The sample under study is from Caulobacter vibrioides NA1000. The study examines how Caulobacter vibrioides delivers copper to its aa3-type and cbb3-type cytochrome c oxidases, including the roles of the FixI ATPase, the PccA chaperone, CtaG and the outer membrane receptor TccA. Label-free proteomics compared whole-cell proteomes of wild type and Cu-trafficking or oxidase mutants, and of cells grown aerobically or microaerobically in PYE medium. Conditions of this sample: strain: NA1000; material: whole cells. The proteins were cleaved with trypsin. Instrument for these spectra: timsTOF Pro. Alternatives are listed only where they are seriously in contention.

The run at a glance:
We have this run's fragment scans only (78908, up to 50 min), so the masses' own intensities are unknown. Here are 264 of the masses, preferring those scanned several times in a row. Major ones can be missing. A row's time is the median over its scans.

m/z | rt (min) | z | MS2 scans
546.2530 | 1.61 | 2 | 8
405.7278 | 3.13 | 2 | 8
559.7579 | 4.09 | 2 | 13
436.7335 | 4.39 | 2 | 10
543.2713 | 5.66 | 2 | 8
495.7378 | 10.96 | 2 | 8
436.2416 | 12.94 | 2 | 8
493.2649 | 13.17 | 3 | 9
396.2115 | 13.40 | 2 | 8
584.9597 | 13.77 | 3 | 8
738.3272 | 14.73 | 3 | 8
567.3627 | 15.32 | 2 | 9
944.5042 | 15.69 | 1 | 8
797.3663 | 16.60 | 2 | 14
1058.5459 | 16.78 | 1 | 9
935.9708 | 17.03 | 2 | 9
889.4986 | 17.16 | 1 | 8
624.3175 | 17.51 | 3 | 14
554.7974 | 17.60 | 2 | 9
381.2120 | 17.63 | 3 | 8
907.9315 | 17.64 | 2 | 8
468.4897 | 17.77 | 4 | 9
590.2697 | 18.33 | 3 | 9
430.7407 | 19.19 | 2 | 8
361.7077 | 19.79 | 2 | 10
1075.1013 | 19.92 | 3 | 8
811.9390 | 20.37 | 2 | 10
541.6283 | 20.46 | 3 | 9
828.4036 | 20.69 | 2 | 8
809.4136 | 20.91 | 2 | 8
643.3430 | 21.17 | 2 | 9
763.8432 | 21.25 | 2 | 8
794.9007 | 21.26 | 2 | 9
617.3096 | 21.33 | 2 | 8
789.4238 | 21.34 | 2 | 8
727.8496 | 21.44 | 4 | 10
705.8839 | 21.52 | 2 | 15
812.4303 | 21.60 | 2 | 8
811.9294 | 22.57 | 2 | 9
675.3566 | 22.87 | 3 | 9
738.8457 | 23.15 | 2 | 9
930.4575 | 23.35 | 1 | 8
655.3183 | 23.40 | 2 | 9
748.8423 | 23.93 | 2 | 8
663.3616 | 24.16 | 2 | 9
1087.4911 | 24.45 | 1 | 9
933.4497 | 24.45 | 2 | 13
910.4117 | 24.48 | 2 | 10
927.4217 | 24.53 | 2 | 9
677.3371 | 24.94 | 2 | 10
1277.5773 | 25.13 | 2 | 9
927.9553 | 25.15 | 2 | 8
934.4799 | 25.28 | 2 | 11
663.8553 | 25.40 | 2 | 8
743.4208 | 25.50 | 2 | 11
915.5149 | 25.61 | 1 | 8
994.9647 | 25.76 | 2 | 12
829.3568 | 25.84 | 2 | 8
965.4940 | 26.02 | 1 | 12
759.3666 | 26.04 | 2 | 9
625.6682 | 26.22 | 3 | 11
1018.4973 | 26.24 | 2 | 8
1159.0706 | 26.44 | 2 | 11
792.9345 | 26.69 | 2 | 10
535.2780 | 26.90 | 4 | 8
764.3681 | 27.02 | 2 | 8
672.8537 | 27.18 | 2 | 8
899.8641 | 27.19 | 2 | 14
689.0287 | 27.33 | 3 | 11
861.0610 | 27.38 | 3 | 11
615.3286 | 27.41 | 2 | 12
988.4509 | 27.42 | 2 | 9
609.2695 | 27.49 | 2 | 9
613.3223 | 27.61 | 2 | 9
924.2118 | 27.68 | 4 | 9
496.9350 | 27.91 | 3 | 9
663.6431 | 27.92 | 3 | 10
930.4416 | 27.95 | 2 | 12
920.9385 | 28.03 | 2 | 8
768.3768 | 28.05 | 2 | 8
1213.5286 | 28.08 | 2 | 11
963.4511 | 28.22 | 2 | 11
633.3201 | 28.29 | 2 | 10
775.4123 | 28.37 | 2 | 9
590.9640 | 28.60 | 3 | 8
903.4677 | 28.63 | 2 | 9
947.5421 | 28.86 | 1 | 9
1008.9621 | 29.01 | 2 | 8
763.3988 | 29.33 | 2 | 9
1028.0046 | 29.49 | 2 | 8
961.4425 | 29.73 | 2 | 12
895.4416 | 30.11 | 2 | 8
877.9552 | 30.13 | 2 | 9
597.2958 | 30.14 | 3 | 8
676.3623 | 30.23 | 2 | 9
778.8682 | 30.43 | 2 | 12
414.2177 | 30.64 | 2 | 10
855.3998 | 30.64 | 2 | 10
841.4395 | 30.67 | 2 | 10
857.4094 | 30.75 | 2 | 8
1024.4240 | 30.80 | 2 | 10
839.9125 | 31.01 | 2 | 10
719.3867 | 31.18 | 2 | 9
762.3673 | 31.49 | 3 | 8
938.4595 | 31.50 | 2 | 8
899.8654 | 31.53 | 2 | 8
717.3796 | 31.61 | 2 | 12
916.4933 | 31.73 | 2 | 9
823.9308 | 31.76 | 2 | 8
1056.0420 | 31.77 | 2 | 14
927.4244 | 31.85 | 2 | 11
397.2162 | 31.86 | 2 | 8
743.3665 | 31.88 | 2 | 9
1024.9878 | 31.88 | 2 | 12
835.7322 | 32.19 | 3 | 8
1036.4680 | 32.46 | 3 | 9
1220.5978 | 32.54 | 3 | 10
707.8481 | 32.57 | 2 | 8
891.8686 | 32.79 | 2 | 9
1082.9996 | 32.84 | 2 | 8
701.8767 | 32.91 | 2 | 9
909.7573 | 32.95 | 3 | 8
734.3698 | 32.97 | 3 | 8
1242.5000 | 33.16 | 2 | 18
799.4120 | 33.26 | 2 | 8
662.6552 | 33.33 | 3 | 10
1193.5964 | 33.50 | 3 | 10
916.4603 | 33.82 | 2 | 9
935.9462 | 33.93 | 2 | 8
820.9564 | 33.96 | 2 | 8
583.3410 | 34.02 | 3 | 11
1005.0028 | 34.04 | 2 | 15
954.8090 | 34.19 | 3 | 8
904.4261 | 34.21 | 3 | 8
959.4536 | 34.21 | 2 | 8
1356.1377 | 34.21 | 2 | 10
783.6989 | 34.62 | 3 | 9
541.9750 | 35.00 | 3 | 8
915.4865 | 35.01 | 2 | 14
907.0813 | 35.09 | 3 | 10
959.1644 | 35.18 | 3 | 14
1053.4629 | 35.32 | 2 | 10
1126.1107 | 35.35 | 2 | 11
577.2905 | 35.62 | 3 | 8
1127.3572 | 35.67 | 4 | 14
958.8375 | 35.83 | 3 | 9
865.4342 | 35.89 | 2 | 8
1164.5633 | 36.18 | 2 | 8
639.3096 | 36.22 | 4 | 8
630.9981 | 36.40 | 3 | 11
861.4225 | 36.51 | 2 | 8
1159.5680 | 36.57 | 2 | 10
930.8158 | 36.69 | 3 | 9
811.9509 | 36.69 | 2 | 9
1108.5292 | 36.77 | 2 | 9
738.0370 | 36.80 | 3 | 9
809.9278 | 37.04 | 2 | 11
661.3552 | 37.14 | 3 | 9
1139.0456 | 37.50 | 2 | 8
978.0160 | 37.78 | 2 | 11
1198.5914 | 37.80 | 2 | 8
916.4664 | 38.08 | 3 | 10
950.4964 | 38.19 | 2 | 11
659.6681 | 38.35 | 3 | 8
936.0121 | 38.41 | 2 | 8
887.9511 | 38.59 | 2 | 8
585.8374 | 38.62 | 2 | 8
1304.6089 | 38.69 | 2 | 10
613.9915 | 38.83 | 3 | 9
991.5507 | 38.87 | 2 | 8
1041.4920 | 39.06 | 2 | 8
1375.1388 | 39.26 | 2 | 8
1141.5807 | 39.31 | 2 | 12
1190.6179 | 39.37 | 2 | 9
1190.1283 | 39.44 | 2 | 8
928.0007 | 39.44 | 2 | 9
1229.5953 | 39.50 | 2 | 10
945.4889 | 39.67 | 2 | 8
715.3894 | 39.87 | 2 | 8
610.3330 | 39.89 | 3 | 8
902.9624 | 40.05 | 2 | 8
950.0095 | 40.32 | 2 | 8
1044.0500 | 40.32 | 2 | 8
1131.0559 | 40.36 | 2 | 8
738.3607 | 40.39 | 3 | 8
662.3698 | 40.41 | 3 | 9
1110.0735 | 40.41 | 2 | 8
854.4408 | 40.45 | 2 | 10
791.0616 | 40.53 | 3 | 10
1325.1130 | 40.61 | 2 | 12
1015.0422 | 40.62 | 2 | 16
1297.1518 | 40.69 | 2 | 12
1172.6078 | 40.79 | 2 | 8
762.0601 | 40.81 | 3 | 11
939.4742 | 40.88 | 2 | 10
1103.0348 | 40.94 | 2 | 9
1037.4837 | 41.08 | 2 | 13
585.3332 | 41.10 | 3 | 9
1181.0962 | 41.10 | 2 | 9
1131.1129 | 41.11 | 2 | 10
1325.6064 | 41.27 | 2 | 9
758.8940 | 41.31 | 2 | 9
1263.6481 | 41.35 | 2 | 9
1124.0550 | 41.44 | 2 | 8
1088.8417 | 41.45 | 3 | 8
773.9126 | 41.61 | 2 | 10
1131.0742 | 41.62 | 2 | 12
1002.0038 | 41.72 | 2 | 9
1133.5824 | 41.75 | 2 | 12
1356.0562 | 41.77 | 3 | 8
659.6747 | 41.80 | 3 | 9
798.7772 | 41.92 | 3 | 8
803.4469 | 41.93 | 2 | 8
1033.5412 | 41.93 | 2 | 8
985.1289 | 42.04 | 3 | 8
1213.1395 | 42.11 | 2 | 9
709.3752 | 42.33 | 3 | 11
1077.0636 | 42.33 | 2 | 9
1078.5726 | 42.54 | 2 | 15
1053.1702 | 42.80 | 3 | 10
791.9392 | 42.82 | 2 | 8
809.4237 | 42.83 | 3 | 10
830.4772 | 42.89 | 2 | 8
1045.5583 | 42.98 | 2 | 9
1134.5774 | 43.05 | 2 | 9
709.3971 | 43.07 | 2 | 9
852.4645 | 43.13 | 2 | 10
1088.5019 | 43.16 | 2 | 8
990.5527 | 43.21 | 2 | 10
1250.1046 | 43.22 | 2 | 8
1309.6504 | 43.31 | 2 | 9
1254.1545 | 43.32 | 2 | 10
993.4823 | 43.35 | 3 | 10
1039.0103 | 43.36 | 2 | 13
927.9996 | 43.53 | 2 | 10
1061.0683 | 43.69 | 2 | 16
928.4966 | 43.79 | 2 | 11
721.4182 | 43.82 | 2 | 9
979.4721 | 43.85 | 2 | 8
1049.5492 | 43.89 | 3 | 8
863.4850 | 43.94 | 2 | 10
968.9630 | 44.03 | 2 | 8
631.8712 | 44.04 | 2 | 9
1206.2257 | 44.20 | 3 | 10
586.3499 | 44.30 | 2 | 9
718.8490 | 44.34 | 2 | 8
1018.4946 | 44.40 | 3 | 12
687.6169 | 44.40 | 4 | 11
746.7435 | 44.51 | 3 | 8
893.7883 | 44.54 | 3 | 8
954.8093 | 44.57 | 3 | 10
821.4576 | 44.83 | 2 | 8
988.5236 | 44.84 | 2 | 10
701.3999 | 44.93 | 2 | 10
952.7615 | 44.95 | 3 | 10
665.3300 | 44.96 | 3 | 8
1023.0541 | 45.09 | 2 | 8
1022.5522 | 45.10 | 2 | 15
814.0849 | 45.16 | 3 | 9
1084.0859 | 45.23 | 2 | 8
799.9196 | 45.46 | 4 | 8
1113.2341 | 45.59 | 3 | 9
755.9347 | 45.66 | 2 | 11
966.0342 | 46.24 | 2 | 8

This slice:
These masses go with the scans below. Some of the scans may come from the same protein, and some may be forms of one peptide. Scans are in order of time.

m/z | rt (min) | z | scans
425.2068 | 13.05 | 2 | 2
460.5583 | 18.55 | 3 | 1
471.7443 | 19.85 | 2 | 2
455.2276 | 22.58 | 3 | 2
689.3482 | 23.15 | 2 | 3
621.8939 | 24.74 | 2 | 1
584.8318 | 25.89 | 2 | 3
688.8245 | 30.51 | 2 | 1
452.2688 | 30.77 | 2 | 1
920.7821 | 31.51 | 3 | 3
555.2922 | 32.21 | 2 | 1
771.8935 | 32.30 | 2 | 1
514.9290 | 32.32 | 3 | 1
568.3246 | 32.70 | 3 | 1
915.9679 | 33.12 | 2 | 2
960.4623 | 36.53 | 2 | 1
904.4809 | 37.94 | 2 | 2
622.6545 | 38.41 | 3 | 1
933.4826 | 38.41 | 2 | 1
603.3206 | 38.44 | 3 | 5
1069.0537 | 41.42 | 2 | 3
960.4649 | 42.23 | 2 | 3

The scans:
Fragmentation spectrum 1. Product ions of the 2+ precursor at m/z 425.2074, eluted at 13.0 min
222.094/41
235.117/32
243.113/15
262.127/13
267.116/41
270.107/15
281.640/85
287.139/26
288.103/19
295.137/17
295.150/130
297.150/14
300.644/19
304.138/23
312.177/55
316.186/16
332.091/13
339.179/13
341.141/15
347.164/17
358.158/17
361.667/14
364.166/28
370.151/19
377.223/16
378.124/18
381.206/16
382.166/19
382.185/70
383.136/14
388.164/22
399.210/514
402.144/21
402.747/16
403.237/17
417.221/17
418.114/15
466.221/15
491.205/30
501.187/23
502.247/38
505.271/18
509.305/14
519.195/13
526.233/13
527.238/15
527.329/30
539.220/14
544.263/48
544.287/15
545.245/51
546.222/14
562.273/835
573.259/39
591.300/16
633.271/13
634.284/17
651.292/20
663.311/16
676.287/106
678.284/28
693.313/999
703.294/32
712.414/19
Identified fragments:
  312.177 y2 +HR
  399.210 y3 +S
  562.273 y4 +Y
  281.640 y4 2+
  693.313 y5 +M
  347.164 y5 2+
  295.150 y2-NH3
  382.185 y3-NH3
  544.263 y4-H2O
  545.245 y4-NH3
  676.287 y5-NH3
  370.151 int(YSH-H2O)
  388.164 int(YSH)
Matches:
#1 GVMYSHR, probability 0.99

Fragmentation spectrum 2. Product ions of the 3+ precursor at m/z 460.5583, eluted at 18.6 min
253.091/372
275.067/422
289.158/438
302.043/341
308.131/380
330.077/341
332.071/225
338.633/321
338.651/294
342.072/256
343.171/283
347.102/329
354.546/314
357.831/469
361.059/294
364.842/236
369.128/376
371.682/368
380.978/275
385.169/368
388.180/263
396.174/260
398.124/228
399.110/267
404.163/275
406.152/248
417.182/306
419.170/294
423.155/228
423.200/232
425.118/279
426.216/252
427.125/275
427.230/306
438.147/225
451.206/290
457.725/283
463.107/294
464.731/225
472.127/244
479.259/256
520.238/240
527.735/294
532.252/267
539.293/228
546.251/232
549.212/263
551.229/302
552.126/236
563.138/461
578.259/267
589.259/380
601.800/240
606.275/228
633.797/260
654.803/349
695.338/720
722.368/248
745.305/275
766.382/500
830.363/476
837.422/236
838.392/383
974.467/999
Identified fragments:
  289.158 y3 +GGR
  426.216 y4 +H
  830.363 y7 +AM[Oxidation]W
  451.206 y8 2+ +A
  385.169 y10 3+ +DH
  479.259 b4
  546.251 b9 2+
Matches:
#1 IIDHAAM[Oxidation]WHGGR, probability 0.90

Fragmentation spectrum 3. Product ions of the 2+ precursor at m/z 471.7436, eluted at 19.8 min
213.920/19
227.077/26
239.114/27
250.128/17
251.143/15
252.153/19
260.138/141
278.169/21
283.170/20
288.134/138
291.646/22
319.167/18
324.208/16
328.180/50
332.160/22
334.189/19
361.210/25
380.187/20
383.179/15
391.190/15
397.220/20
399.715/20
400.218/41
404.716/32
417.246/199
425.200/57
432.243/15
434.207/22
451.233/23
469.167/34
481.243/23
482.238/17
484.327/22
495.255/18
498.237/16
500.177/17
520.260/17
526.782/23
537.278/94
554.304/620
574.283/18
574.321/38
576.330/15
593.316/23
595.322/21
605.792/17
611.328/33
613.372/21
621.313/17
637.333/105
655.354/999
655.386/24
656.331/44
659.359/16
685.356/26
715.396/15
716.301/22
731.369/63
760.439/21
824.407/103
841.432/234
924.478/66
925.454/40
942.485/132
Identified fragments:
  417.246 y3 +LER
  554.304 y4 +H
  655.354 y5 +T
  328.180 y5 2+
  841.432 y6 +W
  288.134 b2 +TW
  400.218 y3-NH3
  537.278 y4-NH3
  824.407 y6-NH3
  621.313 b5-H2O
  260.138 a2
  942.485 prec
  239.114 int(TH)
  481.243 int(THLE)
Matches:
#1 TWTHLER, probability 0.99

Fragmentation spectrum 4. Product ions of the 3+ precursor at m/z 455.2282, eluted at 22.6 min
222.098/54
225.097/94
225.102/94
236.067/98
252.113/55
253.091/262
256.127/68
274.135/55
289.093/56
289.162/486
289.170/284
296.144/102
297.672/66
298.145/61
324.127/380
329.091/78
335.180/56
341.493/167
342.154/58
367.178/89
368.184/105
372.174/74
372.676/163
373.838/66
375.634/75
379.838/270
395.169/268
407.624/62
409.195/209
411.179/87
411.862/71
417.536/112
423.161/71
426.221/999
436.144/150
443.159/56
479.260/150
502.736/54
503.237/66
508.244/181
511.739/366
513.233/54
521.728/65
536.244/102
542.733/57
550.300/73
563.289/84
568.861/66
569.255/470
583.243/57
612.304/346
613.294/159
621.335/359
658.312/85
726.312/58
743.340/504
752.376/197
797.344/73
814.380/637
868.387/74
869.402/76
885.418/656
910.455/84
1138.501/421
Relative to scan 2, the neutral mass is about 15.99 Da lighter. The peaks in common include scan 2's b4, y3 and y4. Moved by the same mass, divided by the ion's charge: that scan's y7 to 814.380, y10 3+ to 379.838.
Identified fragments:
  289.162 y3 +GGR
  426.221 y4 +H
  612.304 y5 +W
  743.340 y6 +M
  372.174 y6 2+
  814.380 y7 +A
  885.418 y8 +A
  511.739 y9 2+ +H
  569.255 y10 2+ +D
  379.838 y10 3+
  417.536 y11 3+ +I
  479.260 b4
  550.300 b5 +A
  621.335 b6 +A
  752.376 b7 +M
  409.195 y4-NH3
  726.312 y6-NH3
  797.344 y7-NH3
  868.387 y8-NH3
  225.097 int(DH-CO)
  253.091 int(DH)
  395.169 int(DHAA)
  411.179 int(HAAM)
Matches:
#1 IIDHAAMWHGGR, probability 0.99

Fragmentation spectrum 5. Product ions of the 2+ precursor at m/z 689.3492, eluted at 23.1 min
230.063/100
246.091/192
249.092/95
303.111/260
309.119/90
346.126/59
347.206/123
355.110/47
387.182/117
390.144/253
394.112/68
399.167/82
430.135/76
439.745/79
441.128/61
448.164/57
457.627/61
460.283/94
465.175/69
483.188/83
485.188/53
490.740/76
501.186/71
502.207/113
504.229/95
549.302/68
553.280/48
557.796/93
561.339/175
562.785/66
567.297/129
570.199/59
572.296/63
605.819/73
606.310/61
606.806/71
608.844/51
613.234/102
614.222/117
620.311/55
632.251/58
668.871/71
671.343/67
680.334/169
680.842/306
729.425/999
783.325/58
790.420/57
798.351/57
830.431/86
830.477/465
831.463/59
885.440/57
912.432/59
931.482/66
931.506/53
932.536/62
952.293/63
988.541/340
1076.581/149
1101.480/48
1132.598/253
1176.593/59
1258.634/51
Identified fragments:
  347.206 y3 +TAR
  460.283 y4 +L
  561.339 y5 +T
  729.425 y7 +PA
  830.477 y8 +T
  931.506 y9 +T
  988.541 y10 +G
  1132.598 y12 +GS
  246.091 b2 +MN
  303.111 b3 +G
  390.144 b4 +S
  557.796 y12-H2O 2+
  430.135 b5-NH3
  680.334 prec-H2O 2+
  680.842 prec-NH3 2+
Matches:
#1 MNGSGTTPATLTAR, probability 0.90

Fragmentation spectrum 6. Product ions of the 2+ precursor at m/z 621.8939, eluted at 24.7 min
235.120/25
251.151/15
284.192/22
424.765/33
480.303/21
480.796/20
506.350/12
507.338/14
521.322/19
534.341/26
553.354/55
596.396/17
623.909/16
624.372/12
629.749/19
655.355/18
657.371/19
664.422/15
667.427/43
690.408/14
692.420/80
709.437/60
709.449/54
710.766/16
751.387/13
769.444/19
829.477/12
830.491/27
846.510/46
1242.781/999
Identified fragments:
  709.449 y6
  846.510 y7 +H
  480.303 y8 2+ +I
  534.341 b5
  692.420 y6-NH3
  829.477 y7-NH3
  521.322 y9-NH3 2+
  506.350 a5
  1242.781 prec
Matches:
#1 ALVIHPARPLR, probability 0.90

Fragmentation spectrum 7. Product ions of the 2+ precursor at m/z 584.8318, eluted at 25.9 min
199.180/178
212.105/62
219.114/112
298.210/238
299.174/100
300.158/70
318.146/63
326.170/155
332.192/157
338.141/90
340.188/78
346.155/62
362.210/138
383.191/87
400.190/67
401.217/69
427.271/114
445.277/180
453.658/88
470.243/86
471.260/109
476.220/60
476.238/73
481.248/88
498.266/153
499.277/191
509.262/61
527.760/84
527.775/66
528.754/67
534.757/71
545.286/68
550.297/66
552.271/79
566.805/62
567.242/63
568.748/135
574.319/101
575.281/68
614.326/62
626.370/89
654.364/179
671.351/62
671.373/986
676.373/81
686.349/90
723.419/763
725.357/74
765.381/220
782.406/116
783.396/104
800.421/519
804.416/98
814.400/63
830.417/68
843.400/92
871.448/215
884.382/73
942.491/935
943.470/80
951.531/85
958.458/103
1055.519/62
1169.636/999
Identified fragments:
  445.277 y4
  574.319 y5 +E
  671.373 y6 +P
  800.421 y7 +E
  871.448 y8 +A
  942.491 y9 +A
  298.210 b3 +LIA
  951.531 b9
  782.406 y7-H2O
  783.396 y7-NH3
  199.180 a2
  299.174 int(VQA)
  326.170 int(PEV)
Matches:
#1 LIAAEPEVQAK, probability 0.99

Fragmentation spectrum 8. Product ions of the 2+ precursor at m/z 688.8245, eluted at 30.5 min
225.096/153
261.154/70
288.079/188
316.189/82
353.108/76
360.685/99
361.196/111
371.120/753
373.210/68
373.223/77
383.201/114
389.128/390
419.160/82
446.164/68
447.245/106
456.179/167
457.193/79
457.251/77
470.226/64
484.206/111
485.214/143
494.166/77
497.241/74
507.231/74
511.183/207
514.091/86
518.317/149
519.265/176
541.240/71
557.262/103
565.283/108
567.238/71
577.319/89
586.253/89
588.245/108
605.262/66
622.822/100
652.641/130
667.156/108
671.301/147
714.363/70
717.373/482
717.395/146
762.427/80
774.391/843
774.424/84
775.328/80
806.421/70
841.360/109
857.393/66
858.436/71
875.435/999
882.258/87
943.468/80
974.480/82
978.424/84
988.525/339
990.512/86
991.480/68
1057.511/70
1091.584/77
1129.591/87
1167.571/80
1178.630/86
Identified fragments:
  361.196 y2 +WR
  519.265 y4 +GT
  717.373 y6 +PT
  774.391 y7 +G
  875.435 y8 +T
  988.525 y9 +I
  288.079 b3 +DDG
  389.128 b4 +T
  565.283 y11-NH3 2+
  371.120 b4-H2O
  484.206 b5-H2O
Matches:
#1 DDGTITGPTGTWR, probability 0.99

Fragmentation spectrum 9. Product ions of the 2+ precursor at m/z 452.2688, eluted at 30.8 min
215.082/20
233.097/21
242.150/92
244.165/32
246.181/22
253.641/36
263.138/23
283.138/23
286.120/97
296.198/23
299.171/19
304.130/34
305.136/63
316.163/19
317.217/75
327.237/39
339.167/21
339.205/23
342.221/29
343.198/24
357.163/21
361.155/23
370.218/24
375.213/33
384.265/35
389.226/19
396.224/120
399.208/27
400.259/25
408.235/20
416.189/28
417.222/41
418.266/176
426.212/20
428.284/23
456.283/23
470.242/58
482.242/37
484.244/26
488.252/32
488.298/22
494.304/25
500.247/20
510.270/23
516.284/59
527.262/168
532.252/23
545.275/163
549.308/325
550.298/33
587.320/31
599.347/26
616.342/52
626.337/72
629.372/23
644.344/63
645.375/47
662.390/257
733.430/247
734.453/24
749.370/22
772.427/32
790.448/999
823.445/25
Identified fragments:
  246.181 y2 +VK
  317.217 y3 +A
  418.266 y4 +T
  549.308 y5 +M
  662.390 y6 +L
  733.430 y7 +A
  790.448 y8 +G
  242.150 b3 +IGA
  587.320 b6 +LMT
  400.259 y4-H2O
  233.097 int(MT)
  286.120 int(MTA-H2O)
  304.130 int(MTA)
Matches:
#1 IGALMTAVK, probability 0.99

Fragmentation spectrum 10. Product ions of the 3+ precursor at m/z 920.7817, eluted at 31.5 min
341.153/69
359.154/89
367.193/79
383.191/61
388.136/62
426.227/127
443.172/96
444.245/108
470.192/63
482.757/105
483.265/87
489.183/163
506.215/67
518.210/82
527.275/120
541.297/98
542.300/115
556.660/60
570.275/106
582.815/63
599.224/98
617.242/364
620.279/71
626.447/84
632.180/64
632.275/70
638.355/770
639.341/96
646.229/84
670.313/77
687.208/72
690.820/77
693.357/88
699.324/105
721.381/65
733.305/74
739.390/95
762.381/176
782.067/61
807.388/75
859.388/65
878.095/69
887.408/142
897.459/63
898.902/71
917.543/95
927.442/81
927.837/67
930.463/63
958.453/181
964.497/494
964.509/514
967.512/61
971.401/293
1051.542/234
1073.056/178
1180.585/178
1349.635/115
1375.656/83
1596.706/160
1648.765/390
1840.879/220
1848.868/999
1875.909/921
Identified fragments:
  444.245 y4
  541.297 y5 +P
  638.355 y6 +P
  739.390 y7 +T
  964.509 y9 +PQ
  482.757 y9 2+
  1051.542 y10 +S
  582.815 y11 2+ +I
  388.136 b3 +EEE
  489.183 b4 +T
  617.242 b5 +Q
  971.401 b9
  1596.706 b16
  721.381 y7-H2O
  599.224 b5-H2O
  359.154 int(ETQ)
  383.191 int(GEPV)
Matches:
#1 EEETQPAGEPVAASEAISPQTPPPEAK, probability 0.90

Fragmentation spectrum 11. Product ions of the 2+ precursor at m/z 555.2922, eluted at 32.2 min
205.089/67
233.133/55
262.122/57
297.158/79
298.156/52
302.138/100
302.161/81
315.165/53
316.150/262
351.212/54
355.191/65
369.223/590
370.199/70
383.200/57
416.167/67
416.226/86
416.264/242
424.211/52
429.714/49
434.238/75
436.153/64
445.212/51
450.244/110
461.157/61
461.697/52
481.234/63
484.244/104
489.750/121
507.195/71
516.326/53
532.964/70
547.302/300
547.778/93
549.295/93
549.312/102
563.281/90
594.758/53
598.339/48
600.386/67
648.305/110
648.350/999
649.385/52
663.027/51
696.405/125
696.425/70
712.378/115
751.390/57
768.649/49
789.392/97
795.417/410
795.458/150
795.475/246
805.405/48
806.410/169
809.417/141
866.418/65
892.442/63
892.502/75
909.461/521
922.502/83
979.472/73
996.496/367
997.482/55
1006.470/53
Identified fragments:
  416.264 y3 +IQR
  547.302 y4 +M
  648.350 y5 +T
  795.417 y6 +F
  909.461 y7 +N
  996.496 y8 +S
  315.165 b3 +LSN
  563.281 b5 +FT
  892.442 y7-NH3
  979.472 y8-NH3
  489.750 y8-H2O 2+
  297.158 b3-H2O
  445.212 b4-NH3
  789.392 b7-H2O
Matches:
#1 LSNFTMIQR, probability 0.65
#2 ISNFTMIQR, probability 0.35
Apparently also in the isolation window: TDVVVIDPPR, 2+, precursor 555.81. Ions: b3 316.150, y3 369.223, y6 696.405, y7 795.475

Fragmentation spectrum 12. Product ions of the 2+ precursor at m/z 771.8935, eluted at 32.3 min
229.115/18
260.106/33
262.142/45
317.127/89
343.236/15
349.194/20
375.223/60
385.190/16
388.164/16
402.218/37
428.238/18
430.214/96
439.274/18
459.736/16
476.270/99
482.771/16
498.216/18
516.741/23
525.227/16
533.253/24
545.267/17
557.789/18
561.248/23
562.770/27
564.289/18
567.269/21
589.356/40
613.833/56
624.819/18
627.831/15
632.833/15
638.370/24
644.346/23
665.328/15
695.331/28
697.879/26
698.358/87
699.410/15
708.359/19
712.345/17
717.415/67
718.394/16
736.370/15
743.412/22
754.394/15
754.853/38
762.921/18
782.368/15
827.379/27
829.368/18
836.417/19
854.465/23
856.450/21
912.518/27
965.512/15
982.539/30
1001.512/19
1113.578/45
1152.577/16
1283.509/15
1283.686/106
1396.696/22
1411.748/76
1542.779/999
Identified fragments:
  262.142 y2 +DK
  375.223 y3 +L
  476.270 y4 +T
  589.356 y5 +L
  717.415 y7 +GA
  854.465 y8 +H
  982.539 y9 +Q
  1113.578 y10 +M
  613.833 y11 2+ +L
  1283.686 y12 +G
  1411.748 y13 +Q
  260.106 b2 +MQ
  317.127 b3 +G
  430.214 b4 +L
  561.248 b5 +M
  1396.696 b13
  699.410 y7-H2O
  965.512 y9-NH3
  482.771 y9-H2O 2+
  402.218 a4
  1542.779 prec
Matches:
#1 MQGLMQHGALTLDK, probability 0.99

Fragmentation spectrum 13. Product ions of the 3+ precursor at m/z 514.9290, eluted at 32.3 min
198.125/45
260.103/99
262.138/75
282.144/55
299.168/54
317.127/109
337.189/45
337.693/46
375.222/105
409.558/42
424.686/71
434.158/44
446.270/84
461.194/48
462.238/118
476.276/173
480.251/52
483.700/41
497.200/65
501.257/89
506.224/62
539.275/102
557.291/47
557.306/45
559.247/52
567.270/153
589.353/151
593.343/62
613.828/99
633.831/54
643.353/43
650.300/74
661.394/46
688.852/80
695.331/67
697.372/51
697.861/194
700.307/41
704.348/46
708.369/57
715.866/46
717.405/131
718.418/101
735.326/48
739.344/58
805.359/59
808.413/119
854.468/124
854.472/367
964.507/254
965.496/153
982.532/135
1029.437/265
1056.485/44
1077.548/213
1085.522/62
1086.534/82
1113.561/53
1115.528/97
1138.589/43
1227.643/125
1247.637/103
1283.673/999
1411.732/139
Same neutral mass as scan 12, at another charge and at about the same time. Shared peaks include that scan's y5, y7, y8, y9, y10, y11 2+, y12 and y13.
Identified fragments:
  262.138 y2 +DK
  375.222 y3 +L
  476.276 y4 +T
  589.353 y5 +L
  717.405 y7 +GA
  854.472 y8 +H
  982.532 y9 +Q
  1113.561 y10 +M
  557.291 y10 2+
  613.828 y11 2+ +L
  409.558 y11 3+
  1283.673 y12 +G
  1411.732 y13 +Q
  260.103 b2 +MQ
  317.127 b3 +G
  964.507 y9-H2O
  965.496 y9-NH3
  633.831 y12-NH3 2+
  697.372 y13-H2O 2+
  697.861 y13-NH3 2+
  299.168 int(QGL)
Matches:
#1 MQGLMQHGALTLDK, probability 0.99

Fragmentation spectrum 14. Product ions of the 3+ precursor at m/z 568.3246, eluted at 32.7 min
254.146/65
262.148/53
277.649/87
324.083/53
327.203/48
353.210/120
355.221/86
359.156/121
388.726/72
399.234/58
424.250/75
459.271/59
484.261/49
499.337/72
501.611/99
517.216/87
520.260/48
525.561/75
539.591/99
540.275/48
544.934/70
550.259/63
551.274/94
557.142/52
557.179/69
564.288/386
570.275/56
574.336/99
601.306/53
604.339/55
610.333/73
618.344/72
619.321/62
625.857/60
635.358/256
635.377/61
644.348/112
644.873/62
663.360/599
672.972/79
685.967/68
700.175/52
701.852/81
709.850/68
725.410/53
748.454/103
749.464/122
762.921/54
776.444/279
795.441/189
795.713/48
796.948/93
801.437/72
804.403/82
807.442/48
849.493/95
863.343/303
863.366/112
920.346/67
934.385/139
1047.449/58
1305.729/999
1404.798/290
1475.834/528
Identified fragments:
  262.148 y2 +SR
  574.336 y10 2+
  1305.729 y12 +GT
  1404.798 y13 +V
  1475.834 y14 +A
  795.441 y15 2+ +N
Matches:
#1 INAVGTATRPIVFTSR, probability 0.90

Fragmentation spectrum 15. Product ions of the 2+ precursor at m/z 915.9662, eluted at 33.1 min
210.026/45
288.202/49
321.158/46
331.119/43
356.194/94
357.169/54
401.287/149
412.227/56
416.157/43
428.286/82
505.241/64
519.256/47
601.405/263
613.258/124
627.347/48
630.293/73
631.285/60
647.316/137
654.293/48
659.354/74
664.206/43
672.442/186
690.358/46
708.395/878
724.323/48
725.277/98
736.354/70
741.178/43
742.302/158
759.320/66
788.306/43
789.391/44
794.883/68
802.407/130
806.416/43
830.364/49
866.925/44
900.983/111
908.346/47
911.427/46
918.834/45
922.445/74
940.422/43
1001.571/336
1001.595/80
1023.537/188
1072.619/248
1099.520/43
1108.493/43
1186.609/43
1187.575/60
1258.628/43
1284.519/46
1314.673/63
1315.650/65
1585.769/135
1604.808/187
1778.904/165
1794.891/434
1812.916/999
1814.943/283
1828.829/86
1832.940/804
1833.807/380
Identified fragments:
  288.202 y2 +LR
  401.287 y3 +L
  601.405 y5 +SL
  672.442 y6 +A
  1001.571 y9 +SNQ
  1072.619 y10 +A
  802.407 y15 2+
  630.293 b6
  759.320 b7 +E
  830.364 b8 +A
  1585.769 y15-H2O
  613.258 b6-NH3
  742.302 b7-NH3
Matches:
#1 QVSSNNEASNQASLLLR, probability 0.99

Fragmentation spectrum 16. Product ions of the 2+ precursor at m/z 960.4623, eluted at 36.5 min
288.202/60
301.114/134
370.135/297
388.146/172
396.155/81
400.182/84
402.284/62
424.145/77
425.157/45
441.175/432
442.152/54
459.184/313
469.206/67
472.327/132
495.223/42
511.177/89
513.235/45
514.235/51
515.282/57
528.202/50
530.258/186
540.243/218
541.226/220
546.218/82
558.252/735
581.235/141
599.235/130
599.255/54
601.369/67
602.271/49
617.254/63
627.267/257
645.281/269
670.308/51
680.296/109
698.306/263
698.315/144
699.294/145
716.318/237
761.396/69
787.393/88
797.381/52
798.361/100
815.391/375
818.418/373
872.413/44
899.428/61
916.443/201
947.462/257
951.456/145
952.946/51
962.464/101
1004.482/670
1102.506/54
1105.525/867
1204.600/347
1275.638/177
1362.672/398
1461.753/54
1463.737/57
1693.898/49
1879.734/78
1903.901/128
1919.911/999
Identified fragments:
  288.202 y2 +LR
  472.327 y4 +AL
  601.369 y5 +E
  761.396 y6 +C[Carbamidomethyl]
  818.418 y7 +G
  947.462 y8 +E
  1004.482 y9 +G
  1105.525 y10 +T
  1204.600 y11 +V
  1275.638 y12 +A
  1362.672 y13 +S
  1461.753 y14 +V
  301.114 b3 +NDA
  388.146 b4 +S
  459.184 b5 +A
  558.252 b6 +V
  645.281 b7 +S
  716.318 b8 +A
  815.391 b9 +V
  916.443 b10 +T
  1102.506 b12 +GE
  370.135 b4-H2O
  441.175 b5-H2O
  442.152 b5-NH3
  540.243 b6-H2O
  541.226 b6-NH3
  627.267 b7-H2O
  698.306 b8-H2O
  699.294 b8-NH3
  797.381 b9-H2O
  798.361 b9-NH3
  530.258 a6
  787.393 a9
  951.456 prec-H2O 2+
  1919.911 prec
Matches:
#1 NDASAVSAVTGEGC[Carbamidomethyl]EALLR, probability 0.99

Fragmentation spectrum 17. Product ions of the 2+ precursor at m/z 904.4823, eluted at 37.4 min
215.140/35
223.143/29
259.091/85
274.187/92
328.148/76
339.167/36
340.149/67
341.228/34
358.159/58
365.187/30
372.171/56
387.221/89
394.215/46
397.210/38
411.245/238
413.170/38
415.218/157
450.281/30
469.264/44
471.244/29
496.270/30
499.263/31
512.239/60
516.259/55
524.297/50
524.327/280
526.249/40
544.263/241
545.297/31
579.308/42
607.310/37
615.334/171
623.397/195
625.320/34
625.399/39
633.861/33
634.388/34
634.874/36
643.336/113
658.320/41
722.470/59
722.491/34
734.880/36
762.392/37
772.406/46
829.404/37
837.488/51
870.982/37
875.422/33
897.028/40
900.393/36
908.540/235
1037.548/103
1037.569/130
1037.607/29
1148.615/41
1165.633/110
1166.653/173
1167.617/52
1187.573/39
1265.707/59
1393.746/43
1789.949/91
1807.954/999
Identified fragments:
  274.187 y2 +VR
  411.245 y3 +H
  524.327 y4 +L
  623.397 y5 +V
  722.470 y6 +V
  837.488 y7 +D
  908.540 y8 +A
  1037.569 y9 +E
  1165.633 y10 +Q
  1393.746 y12 +EV
  415.218 b4
  544.263 b5 +E
  643.336 b6 +V
  394.215 y3-NH3
  1148.615 y10-NH3
  397.210 b4-H2O
  526.249 b5-H2O
  625.320 b6-H2O
  387.221 a4
  615.334 a6
  1807.954 prec
  340.149 int(EEV-H2O)
  358.159 int(EEV)
  471.244 int(LEEV)
Matches:
#1 ATLEEVQEADVVLHVR, probability 0.99

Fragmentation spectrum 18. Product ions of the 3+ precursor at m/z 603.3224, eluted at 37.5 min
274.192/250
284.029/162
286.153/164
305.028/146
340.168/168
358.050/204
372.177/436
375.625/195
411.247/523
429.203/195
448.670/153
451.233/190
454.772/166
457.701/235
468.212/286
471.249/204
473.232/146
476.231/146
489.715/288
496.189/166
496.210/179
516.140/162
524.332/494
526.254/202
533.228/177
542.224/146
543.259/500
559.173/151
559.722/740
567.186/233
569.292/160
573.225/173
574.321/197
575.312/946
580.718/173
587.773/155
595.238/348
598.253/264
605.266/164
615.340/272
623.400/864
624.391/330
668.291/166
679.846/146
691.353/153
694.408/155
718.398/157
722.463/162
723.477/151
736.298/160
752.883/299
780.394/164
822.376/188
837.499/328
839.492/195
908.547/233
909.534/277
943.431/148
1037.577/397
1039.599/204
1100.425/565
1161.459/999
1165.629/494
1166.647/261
The same neutral mass as scan 17, at another charge and at about the same time. Recurring here: that scan's y3, y4, y5, y6, y7, y8, y9 and y10.
Identified fragments:
  274.192 y2 +VR
  411.247 y3 +H
  524.332 y4 +L
  623.400 y5 +V
  722.463 y6 +V
  837.499 y7 +D
  908.547 y8 +A
  454.772 y8 2+
  1037.577 y9 +E
  1165.629 y10 +Q
  574.321 y10-H2O 2+
  752.883 y13-H2O 2+
  526.254 b5-H2O
  372.177 int(LEE)
  471.249 int(LEEV)
Matches:
#1 ATLEEVQEADVVLHVR, probability 0.99

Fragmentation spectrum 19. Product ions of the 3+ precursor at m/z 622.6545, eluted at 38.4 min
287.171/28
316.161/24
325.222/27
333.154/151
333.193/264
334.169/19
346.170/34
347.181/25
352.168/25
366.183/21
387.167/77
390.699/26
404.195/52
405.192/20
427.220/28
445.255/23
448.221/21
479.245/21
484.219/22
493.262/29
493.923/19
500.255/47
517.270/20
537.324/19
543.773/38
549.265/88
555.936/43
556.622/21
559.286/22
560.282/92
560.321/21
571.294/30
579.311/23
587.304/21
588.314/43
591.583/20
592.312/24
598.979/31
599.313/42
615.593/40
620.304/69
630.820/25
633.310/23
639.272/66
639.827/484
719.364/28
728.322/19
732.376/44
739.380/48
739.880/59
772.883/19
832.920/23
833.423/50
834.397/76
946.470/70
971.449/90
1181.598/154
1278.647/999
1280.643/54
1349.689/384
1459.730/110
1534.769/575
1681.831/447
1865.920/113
Identified fragments:
  333.193 y2 +WK
  448.221 y3 +D
  549.265 y4 +T
  620.304 y5 +A
  719.364 y6 +V
  834.397 y7 +D
  971.449 y8 +H
  1181.598 y10 +PI
  1278.647 y11 +P
  639.827 y11 2+
  1349.689 y12 +A
  739.380 y13 2+ +Q
  1534.769 y14 +G
  1681.831 y15 +F
  598.979 y16 3+ +L
  517.270 b5
  588.314 b6 +A
  316.161 y2-NH3
  630.820 y11-H2O 2+
  1459.730 y13-H2O
  832.920 y15-NH3 2+
  500.255 b5-NH3
  571.294 b6-NH3
  560.321 a6
  333.154 int(FGQ)
  404.195 int(FGQA)
  445.255 int(PPIH)
  560.282 int(PPIHD)
  599.313 y16 3+ isotope
  739.880 y13 2+ isotope
Matches:
#1 ALFGQAPPIHDVATDWK, probability 0.99

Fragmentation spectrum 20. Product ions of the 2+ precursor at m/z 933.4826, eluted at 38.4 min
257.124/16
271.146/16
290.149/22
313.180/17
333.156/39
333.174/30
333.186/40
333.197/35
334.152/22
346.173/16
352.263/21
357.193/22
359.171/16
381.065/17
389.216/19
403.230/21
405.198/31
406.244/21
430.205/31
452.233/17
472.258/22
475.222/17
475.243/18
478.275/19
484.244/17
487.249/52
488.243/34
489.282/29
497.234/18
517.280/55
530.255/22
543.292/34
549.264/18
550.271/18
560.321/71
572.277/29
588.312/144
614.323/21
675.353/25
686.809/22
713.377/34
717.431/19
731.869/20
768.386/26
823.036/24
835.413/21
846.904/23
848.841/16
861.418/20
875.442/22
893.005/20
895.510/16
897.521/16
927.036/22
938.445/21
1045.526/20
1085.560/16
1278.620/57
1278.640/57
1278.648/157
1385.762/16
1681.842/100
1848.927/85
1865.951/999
Same neutral mass as scan 19, in a different charge state and at about the same time. Shared peaks include that scan's b5, b6, y2, y4, y11 and y15.
Identified fragments:
  333.197 y2 +WK
  549.264 y4 +TD
  1278.648 y11
  675.353 y12 2+ +A
  1681.842 y15 +FGQ
  389.216 b4
  517.280 b5 +Q
  588.312 b6 +A
  895.510 b9 +PPI
  430.205 y3-H2O
  489.282 a5
  560.321 a6
  257.124 int(GQA)
  333.156 int(FGQ)
Matches:
#1 ALFGQAPPIHDVATDWK, probability 0.90

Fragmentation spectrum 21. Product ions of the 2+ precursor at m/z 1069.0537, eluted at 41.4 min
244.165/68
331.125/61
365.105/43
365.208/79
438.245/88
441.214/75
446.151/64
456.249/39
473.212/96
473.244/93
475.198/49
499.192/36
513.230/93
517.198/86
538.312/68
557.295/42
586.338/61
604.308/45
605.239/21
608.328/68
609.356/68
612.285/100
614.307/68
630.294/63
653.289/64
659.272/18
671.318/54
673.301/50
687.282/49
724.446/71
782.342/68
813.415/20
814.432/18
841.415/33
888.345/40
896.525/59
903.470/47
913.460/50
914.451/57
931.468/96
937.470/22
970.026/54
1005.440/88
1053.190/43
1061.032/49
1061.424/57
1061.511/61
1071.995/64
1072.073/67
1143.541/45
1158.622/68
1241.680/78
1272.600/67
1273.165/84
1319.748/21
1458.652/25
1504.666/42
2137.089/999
Identified fragments:
  244.165 y2 +PK
  438.245 y4 +GH
  1319.748 y12
  331.125 b4
  517.198 b5 +W
  630.294 b6 +I
  931.468 b9 +STI
  499.192 b5-H2O
  612.285 b6-H2O
  2137.089 prec
Matches:
#1 SGGEWISTIEIENIAVGHPK, probability 0.90

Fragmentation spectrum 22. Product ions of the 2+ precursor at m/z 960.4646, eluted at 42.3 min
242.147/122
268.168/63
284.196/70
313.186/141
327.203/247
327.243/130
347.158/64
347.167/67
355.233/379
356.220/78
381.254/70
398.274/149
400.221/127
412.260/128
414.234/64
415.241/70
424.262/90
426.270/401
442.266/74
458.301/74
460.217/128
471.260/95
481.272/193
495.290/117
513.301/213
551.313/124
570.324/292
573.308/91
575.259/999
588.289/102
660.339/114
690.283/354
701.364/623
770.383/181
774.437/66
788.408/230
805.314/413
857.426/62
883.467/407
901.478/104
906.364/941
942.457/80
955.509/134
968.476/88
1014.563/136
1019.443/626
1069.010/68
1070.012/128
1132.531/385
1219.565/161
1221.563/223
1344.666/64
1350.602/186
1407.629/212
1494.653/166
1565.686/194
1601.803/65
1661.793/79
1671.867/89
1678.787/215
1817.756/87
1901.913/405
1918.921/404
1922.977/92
Identified fragments:
  347.167 y3 +DGR
  575.259 y5 +PM
  690.283 y6 +D
  805.314 y7 +D
  906.364 y8 +T
  1019.443 y9 +I
  1132.531 y10 +L
  1219.565 y11 +S
  1350.602 y12 +M
  1407.629 y13 +G
  1494.653 y14 +S
  1565.686 y15 +A
  1678.787 y16 +L
  242.147 b3 +AAV
  355.233 b4 +L
  426.270 b5 +A
  513.301 b6 +S
  570.324 b7 +G
  701.364 b8 +M
  901.478 b10 +SL
  1014.563 b11 +I
  495.290 b6-H2O
  770.383 b9-H2O
  883.467 b10-H2O
  398.274 a5
  284.196 int(AVL)
Matches:
#1 AAVLASGMSLITDDPMDGR, probability 0.99

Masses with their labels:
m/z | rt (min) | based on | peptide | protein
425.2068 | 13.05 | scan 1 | GVMYSHR | 3-methylmercaptopropionyl-CoA ligase (A0A0H3C895)
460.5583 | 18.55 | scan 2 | IIDHAAM[Oxidation]WHGGR | 3-methylmercaptopropionyl-CoA ligase (A0A0H3C895)
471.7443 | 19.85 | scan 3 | TWTHLER | hflX
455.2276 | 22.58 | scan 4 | IIDHAAMWHGGR | 3-methylmercaptopropionyl-CoA ligase (A0A0H3C895)
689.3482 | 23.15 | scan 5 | MNGSGTTPATLTAR | Lipoprotein (A0A0H3C5B8)
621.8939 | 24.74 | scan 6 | ALVIHPARPLR | hflX
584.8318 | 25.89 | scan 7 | LIAAEPEVQAK | 3-methylmercaptopropionyl-CoA ligase (A0A0H3C895)
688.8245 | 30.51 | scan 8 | DDGTITGPTGTWR | Lipoprotein (A0A0H3C5B8)
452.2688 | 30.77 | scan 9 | IGALMTAVK | 3-methylmercaptopropionyl-CoA ligase (A0A0H3C895)
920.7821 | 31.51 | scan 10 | EEETQPAGEPVAASEAISPQTPPPEAK | 3-methylmercaptopropionyl-CoA ligase (A0A0H3C895)
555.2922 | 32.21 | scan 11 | LSNFTMIQR (I or L uncertain) | Lipoprotein (A0A0H3C5B8)
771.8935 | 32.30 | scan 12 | MQGLMQHGALTLDK | 3-methylmercaptopropionyl-CoA ligase (A0A0H3C895)
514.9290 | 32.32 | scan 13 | MQGLMQHGALTLDK | 3-methylmercaptopropionyl-CoA ligase (A0A0H3C895)
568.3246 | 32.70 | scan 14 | INAVGTATRPIVFTSR | Lipoprotein (A0A0H3C5B8)
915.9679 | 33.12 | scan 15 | QVSSNNEASNQASLLLR | Lipoprotein (A0A0H3C5B8)
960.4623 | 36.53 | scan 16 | NDASAVSAVTGEGC[Carbamidomethyl]EALLR | hflX
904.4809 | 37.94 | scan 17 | ATLEEVQEADVVLHVR | hflX
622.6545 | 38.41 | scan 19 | ALFGQAPPIHDVATDWK | 3-methylmercaptopropionyl-CoA ligase (A0A0H3C895)
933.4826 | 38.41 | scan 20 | ALFGQAPPIHDVATDWK | 3-methylmercaptopropionyl-CoA ligase (A0A0H3C895)
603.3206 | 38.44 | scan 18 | ATLEEVQEADVVLHVR | hflX
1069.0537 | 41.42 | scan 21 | SGGEWISTIEIENIAVGHPK | 3-methylmercaptopropionyl-CoA ligase (A0A0H3C895)
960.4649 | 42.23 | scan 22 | AAVLASGMSLITDDPMDGR | 3-methylmercaptopropionyl-CoA ligase (A0A0H3C895)

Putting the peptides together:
- Scans 1, 2, 4, 7, 9, 10, 12, 13, 19, 20, 21 and 22: 9 peptides of 3-methylmercaptopropionyl-CoA ligase (CCNA_00970, A0A0H3C895). These scans cover residues 1-26, 202-208, 448-467, 599-636, 846-862, 929-947 and 996-1004 of its 1006 residues.
- Scans 3, 6, 16, 17 and 18: 4 peptides of GTPase HflX (hflX, A0A0H3C7H6). These scans cover residues 18-28, 154-160, 285-300 and 356-374 of its 446 residues.
- Scans 5, 8, 11, 14 and 15: 5 peptides of Lipoprotein (CCNA_00169, A0A0H3C5B8). These scans cover residues 71-83, 155-170, 345-370 and 392-405 of its 512 residues.